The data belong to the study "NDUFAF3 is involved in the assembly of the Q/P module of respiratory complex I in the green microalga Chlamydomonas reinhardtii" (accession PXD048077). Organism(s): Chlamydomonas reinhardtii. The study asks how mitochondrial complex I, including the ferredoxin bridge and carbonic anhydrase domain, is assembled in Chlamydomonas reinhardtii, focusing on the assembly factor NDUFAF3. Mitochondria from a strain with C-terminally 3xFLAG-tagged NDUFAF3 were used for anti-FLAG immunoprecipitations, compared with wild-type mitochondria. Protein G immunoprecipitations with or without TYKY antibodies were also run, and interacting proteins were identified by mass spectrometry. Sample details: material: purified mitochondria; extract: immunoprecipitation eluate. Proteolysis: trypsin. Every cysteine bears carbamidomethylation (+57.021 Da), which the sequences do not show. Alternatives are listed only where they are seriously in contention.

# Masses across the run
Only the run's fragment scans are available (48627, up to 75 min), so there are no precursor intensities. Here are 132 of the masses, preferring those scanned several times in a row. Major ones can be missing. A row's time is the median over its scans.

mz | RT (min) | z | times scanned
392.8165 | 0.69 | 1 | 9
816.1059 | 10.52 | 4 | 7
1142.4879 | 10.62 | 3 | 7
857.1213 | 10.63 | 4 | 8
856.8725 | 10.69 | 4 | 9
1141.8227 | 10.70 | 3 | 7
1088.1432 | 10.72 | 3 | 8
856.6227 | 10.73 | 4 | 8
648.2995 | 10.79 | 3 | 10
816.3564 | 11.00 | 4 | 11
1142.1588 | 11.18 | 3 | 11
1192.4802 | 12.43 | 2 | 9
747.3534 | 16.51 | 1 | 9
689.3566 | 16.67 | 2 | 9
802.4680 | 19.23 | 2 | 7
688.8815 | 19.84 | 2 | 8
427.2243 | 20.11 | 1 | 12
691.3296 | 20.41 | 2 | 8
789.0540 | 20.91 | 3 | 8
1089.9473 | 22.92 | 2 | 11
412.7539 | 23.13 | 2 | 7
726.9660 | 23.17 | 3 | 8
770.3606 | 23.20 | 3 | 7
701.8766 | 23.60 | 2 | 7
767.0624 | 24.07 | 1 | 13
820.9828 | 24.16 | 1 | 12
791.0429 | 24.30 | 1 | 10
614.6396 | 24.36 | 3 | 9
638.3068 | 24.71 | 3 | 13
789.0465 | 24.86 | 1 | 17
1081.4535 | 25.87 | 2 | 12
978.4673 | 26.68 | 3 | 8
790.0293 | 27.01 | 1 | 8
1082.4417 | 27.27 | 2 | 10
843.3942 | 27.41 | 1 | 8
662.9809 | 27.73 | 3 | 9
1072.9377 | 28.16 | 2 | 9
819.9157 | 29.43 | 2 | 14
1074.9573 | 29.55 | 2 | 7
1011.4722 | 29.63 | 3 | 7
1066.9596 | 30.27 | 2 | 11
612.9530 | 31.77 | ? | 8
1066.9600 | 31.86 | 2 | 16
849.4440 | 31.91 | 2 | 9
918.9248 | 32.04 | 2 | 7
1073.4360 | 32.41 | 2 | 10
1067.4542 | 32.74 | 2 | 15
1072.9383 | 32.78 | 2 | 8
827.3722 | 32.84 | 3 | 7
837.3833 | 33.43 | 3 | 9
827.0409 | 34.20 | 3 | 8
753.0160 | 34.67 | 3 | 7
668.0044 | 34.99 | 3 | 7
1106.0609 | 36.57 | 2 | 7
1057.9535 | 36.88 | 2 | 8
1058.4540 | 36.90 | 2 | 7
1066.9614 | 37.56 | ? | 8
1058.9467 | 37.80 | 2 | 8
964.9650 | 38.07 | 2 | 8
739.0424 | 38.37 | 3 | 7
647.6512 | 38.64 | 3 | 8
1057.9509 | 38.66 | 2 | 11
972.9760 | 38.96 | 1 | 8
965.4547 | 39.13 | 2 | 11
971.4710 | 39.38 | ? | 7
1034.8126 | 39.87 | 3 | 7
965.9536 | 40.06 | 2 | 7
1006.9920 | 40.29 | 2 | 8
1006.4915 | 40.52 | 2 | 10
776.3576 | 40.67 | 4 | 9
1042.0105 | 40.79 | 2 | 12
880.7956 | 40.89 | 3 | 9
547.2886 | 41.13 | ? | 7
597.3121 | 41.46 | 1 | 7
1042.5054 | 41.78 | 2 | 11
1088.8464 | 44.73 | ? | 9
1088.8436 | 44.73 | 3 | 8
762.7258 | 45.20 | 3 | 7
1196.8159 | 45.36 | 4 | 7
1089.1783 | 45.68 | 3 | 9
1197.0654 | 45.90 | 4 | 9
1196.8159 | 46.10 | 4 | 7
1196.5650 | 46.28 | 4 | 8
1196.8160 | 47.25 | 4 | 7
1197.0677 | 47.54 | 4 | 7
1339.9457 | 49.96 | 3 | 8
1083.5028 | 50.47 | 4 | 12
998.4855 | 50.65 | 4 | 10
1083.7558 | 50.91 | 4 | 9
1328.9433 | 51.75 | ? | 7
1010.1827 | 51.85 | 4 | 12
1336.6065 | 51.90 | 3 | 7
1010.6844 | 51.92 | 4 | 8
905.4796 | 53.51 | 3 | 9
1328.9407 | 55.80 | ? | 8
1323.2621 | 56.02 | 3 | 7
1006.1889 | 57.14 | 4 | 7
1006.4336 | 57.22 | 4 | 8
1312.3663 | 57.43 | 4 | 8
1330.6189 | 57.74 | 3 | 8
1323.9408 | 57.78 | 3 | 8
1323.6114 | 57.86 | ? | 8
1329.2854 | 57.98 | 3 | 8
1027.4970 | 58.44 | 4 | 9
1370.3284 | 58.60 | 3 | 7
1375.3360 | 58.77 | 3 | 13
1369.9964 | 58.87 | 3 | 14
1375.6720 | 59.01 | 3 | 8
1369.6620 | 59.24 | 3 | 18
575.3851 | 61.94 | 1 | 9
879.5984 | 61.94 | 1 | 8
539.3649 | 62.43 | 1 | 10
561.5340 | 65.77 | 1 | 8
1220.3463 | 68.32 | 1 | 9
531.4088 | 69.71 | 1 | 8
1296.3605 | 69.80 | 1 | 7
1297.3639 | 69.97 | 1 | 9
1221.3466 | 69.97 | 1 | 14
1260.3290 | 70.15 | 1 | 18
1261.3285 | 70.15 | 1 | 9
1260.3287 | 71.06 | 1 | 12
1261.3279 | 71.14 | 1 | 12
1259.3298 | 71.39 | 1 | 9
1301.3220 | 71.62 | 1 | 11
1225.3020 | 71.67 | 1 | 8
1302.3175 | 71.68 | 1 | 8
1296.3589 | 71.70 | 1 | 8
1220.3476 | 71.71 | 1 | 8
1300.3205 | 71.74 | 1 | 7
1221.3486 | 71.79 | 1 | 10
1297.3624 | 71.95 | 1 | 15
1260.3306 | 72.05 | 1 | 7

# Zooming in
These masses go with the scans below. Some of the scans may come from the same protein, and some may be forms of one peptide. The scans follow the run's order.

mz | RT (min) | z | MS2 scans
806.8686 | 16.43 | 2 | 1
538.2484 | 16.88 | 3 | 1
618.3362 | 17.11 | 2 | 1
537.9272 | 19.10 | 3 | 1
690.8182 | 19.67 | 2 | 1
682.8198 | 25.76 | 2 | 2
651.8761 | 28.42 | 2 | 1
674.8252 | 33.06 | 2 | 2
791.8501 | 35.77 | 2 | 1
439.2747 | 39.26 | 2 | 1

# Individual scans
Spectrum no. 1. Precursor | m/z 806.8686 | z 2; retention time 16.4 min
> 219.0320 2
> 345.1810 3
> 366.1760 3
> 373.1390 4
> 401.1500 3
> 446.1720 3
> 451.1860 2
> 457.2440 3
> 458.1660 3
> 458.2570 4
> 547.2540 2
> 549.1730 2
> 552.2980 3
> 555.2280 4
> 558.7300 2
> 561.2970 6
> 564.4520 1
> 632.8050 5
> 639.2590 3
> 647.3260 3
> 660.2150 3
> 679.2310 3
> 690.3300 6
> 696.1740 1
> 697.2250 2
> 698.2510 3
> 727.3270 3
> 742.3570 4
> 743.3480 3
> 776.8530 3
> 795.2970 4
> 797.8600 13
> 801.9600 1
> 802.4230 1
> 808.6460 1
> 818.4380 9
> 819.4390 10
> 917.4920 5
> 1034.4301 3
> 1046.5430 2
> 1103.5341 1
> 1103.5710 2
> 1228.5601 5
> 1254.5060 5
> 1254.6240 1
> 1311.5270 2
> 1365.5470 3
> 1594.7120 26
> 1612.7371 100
Putative peptide: EGYCGEVKESDLAR (confidence 99%)
Source protein: FAD-binding domain-containing protein (CHLRE_16g690431v5, A8JAG1)
Explained peaks: y5 = 561.2970, y6 = 690.3300, y7 = 818.4380, y8 = 917.4920, y9 = 1046.5430, y10 = 1103.5710, y10 2+ = 552.2980, y13 2+ = 742.3570, b7 = 795.2970, b11 = 1254.5060, y4-NH3 = 457.2440, b5-H2O = 549.1730, b9-H2O = 1034.4301, precursor-H2O 2+ = 797.8600, precursor = 1612.7371, internal CGEV = 446.1720, y7 iso1 = 819.4390

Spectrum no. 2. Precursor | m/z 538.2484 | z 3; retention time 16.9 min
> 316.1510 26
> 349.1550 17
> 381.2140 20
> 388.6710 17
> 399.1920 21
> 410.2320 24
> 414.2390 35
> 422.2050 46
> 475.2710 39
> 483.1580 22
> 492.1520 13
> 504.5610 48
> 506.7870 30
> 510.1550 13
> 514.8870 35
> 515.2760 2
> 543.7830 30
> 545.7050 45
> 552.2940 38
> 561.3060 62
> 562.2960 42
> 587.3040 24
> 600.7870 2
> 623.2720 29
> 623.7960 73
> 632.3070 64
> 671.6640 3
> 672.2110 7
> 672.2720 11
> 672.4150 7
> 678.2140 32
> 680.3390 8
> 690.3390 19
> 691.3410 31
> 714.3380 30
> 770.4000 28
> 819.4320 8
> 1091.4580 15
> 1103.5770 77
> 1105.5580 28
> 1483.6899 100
Same neutral mass as scan 1, in a different charge state and at about the same time. The peaks in common include that scan's y5, y6, y10 and y10 2+.
Putative peptide: EGYCGEVKESDLAR (confidence 90%)
Source protein: FAD-binding domain-containing protein (CHLRE_16g690431v5, A8JAG1)
Explained peaks: y5 = 561.3060, y6 = 690.3390, y10 = 1103.5770, y10 2+ = 552.2940, y11 2+ = 632.3070, y13 = 1483.6899, y9-NH3 2+ = 515.2760, y10-NH3 2+ = 543.7830, y11-NH3 2+ = 623.7960, b4-H2O = 492.1520, b6-H2O = 678.2140, internal SDL = 316.1510, internal GEVK = 414.2390

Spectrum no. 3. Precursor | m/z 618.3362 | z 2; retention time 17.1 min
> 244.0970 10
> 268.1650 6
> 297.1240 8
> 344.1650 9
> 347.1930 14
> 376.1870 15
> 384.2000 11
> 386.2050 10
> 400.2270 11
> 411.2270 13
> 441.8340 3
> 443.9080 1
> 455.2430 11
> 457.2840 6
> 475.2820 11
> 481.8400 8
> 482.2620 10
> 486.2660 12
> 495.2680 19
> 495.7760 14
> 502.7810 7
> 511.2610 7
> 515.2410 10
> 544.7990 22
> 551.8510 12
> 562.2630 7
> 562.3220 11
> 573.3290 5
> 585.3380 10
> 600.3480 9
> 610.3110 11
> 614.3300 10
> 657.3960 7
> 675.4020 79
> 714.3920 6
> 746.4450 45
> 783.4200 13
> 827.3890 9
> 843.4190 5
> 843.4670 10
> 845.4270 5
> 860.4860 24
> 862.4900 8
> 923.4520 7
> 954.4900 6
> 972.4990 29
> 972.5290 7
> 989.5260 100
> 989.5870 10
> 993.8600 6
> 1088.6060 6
Putative peptide: FVENALSKAEK (confidence 99%)
Source protein: FAD-binding domain-containing protein (CHLRE_16g690431v5, A8JAG1)
Explained peaks: y3 = 347.1930, y4 = 475.2820, y5 = 562.3220, y6 = 675.4020, y7 = 746.4450, y8 = 860.4860, y9 = 989.5260, y9 2+ = 495.2680, y10 = 1088.6060, y10 2+ = 544.7990, b3 = 376.1870, y4-H2O = 457.2840, y6-H2O = 657.3960, y8-NH3 = 843.4670, y9-NH3 = 972.4990, y9-H2O 2+ = 486.2660, internal NALS = 386.2050

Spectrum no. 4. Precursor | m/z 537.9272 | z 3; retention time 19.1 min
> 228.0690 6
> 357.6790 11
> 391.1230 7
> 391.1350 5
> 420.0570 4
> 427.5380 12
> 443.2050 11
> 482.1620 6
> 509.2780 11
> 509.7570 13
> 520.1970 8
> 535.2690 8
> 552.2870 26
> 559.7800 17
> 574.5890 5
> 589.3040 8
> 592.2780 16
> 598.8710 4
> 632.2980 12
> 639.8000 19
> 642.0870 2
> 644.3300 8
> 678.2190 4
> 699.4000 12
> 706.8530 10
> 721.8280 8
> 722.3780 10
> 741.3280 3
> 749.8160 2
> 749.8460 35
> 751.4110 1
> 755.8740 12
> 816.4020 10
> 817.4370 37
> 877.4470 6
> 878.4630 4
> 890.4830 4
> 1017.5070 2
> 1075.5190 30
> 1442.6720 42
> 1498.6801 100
Putative peptide: LGYCTEAPKGICSR (confidence 99%)
Source protein: FAD-binding domain-containing protein (CHLRE_16g690431v5, A8JAG1)
Explained peaks: y4 = 535.2690, y5 = 592.2780, y7 = 817.4370, y9 = 1017.5070, y10 2+ = 559.7800, y11 2+ = 639.8000, y13 = 1498.6801, y13 2+ = 749.8460, y13-NH3 2+ = 741.3280

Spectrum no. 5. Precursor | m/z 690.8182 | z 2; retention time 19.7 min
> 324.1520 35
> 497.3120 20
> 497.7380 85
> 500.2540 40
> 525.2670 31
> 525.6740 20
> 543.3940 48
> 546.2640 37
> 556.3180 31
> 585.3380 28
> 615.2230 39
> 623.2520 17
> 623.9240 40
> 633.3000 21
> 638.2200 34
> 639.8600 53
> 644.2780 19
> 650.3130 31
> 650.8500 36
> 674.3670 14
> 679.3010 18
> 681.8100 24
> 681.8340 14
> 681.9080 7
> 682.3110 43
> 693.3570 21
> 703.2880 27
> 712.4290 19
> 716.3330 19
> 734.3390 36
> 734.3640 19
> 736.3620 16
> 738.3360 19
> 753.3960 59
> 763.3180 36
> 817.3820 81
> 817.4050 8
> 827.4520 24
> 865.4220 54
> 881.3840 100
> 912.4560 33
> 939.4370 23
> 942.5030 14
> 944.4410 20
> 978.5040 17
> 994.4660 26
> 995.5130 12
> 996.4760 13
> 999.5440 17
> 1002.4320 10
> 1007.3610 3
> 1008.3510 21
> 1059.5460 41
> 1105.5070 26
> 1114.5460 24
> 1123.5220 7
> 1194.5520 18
Putative peptide: WAEIM(ox)TNM(ox)QPK (confidence 99%)
Source protein: FAD-binding domain-containing protein (CHLRE_16g690431v5, A8JAG1)
Explained peaks: y5 = 633.3000, y6 = 734.3390, y7 = 881.3840, y8 = 994.4660, y8 2+ = 497.7380, y9 = 1123.5220, y10 = 1194.5520, b4 = 500.2540, y6-H2O = 716.3330, y7-CH4SO = 817.3820, y9-H2O = 1105.5070, precursor-H2O 2+ = 681.8100, precursor-NH3 2+ = 682.3110

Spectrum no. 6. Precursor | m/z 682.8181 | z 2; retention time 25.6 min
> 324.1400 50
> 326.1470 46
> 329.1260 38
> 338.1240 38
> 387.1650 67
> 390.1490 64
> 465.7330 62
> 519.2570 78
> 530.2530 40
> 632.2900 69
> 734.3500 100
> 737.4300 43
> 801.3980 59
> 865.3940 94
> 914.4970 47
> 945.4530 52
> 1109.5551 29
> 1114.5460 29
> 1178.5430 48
Relative to scan 5, the neutral mass is about 16.00 Da lighter. Recurring here: scan 5's y6. Moved by the same mass: that scan's y7 to 865.3940, y10 to 1178.5430.
Putative peptide: WAEIMTNM(ox)QPK (confidence 98%)
Source protein: FAD-binding domain-containing protein (CHLRE_16g690431v5, A8JAG1)
Explained peaks: y4 = 519.2570, y6 = 734.3500, y7 = 865.3940, y10 = 1178.5430, b3 = 387.1650, y10-CH4SO = 1114.5460

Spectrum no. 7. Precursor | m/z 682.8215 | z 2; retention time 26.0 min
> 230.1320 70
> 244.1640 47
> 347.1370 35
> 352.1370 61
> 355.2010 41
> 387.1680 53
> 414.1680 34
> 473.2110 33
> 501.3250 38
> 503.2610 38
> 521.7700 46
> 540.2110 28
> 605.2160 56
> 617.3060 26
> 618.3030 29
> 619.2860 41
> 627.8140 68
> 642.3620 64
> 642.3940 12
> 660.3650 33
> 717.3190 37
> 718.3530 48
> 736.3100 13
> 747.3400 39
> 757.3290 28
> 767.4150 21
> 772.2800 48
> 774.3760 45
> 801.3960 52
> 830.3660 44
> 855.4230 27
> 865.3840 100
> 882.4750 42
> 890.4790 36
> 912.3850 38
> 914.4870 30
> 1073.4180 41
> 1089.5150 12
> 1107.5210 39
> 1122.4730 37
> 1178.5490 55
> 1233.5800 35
Same precursor as scan 6 and at about the same time. A modification may sit on another residue here, which would move the fragments between the two sites. Shared peaks include scan 6's b3, y7 and y10.
Putative peptide: WAEIM(ox)TNMQPK (confidence 99%)
Source protein: FAD-binding domain-containing protein (CHLRE_16g690431v5, A8JAG1)
Explained peaks: y2 = 244.1640, y4 = 503.2610, y5 = 617.3060, y6 = 718.3530, y7 = 865.3840, y9 = 1107.5210, y10 = 1178.5490, b3 = 387.1680, y3-NH3 = 355.2010, y9-H2O = 1089.5150, a2 = 230.1320, internal TNM = 347.1370

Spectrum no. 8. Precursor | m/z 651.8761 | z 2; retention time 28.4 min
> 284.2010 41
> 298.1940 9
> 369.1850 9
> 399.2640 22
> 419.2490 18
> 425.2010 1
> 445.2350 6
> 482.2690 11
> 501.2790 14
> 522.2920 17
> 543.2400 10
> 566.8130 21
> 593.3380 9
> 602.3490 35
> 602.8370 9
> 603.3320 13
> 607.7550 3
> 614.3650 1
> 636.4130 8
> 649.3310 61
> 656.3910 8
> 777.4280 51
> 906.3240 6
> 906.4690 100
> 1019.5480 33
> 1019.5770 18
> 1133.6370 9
Putative peptide: VALLEKETFPR (confidence 99%)
Source protein: FAD-binding domain-containing protein (CHLRE_16g690431v5, A8JAG1)
Explained peaks: y5 = 649.3310, y6 = 777.4280, y7 = 906.4690, y8 = 1019.5480, y9 2+ = 566.8130, y10 2+ = 602.3490, b3 = 284.2010, y8-H2O 2+ = 501.2790, y10-H2O 2+ = 593.3380, b6-H2O = 636.4130

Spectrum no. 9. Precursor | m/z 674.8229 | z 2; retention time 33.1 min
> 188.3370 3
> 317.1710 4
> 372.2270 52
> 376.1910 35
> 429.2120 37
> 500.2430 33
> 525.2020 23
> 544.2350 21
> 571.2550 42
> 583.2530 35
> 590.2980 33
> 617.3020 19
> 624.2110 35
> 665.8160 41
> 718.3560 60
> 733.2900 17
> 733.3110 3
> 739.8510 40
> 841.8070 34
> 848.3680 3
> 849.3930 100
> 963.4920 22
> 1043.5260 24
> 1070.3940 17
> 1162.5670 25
Against scan 6, the neutral mass is about 15.99 Da lighter. Moved by the same mass: that scan's y6 to 718.3560, y7 to 849.3930, y10 to 1162.5670.
Putative peptide: WAEIMTNMQPK (confidence 99%)
Source protein: FAD-binding domain-containing protein (CHLRE_16g690431v5, A8JAG1)
Explained peaks: y3 = 372.2270, y5 = 617.3020, y6 = 718.3560, y7 = 849.3930, y10 = 1162.5670, b4 = 500.2430, precursor-H2O 2+ = 665.8160

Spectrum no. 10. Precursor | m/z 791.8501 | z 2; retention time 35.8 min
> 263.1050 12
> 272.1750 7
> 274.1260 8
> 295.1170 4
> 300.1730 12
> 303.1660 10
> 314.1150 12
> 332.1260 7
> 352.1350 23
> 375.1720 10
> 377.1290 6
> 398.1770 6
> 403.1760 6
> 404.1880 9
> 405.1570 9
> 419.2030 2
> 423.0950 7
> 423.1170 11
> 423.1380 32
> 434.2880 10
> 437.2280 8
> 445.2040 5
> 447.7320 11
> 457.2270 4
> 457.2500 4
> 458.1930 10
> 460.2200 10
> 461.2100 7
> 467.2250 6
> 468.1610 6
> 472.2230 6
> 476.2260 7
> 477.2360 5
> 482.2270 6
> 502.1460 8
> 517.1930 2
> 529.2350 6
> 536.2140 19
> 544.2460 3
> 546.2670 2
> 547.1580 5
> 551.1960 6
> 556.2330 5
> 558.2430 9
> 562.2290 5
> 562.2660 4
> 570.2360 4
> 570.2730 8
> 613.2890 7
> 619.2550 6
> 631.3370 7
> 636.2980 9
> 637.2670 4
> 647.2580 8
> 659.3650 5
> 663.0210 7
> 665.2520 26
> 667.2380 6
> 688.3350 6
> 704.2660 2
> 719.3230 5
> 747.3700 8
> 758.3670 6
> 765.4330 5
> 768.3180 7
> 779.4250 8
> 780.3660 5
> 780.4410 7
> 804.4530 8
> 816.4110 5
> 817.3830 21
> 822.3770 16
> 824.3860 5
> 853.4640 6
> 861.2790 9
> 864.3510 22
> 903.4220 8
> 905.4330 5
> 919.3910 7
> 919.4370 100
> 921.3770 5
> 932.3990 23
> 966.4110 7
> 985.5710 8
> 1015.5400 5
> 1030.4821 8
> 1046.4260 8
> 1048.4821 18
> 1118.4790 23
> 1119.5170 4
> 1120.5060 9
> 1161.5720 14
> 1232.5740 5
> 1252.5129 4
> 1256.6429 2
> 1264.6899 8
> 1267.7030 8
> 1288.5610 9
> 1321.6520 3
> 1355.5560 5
Putative peptide: MYGIWDEAAGADAGR (confidence 90%)
Source protein: tRNA-uridine aminocarboxypropyltransferase (CHLRE_12g541150v5, A0A2K3D6X3)
Explained peaks: y6 = 546.2670, y8 = 688.3350, y9 = 817.3830, y10 = 932.3990, y11 = 1118.4790, b3 = 352.1350, b8 = 966.4110, y5-NH3 = 472.2230, y6-NH3 = 529.2350, y10-NH3 2+ = 458.1930, y13-NH3 2+ = 636.2980

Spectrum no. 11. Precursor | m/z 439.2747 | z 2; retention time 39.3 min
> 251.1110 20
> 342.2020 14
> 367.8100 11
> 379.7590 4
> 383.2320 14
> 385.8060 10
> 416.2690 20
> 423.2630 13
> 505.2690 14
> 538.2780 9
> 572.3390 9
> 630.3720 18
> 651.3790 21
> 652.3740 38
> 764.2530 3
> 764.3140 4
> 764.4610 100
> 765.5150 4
Putative peptide: LIDIYLK (confidence 95%)
Source protein: PAS domain-containing protein (CHLRE_09g397050v5, A0A2K3DD35)
Explained peaks: y3 = 423.2630, y5 = 651.3790, y6 = 764.4610, b3 = 342.2020, internal IDIY = 505.2690

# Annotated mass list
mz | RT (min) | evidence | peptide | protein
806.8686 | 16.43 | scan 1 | EGYCGEVKESDLAR | FAD-binding domain-containing protein (A8JAG1)
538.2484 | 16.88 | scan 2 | EGYCGEVKESDLAR | FAD-binding domain-containing protein (A8JAG1)
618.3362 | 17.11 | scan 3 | FVENALSKAEK | FAD-binding domain-containing protein (A8JAG1)
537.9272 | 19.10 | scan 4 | LGYCTEAPKGICSR | FAD-binding domain-containing protein (A8JAG1)
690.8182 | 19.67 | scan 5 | WAEIM(ox)TNM(ox)QPK | FAD-binding domain-containing protein (A8JAG1)
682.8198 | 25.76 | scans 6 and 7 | WAEIM(ox)TNMQPK | FAD-binding domain-containing protein (A8JAG1)
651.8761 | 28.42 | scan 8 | VALLEKETFPR | FAD-binding domain-containing protein (A8JAG1)
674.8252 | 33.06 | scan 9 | WAEIMTNMQPK | FAD-binding domain-containing protein (A8JAG1)
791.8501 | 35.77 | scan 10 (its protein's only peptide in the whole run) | MYGIWDEAAGADAGR | tRNA-uridine aminocarboxypropyltransferase (A0A2K3D6X3) (rests on one peptide)
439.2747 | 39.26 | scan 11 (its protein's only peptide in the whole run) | LIDIYLK | PAS domain-containing protein (A0A2K3DD35) (rests on one peptide)

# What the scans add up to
- Scans 1, 2, 3, 4, 5, 6, 7, 8 and 9: 5 peptides of FAD-binding domain-containing protein (CHLRE_16g690431v5, A8JAG1). These scans cover residues 4-14, 88-98, 228-241, 290-303 and 444-454 of its 494 residues.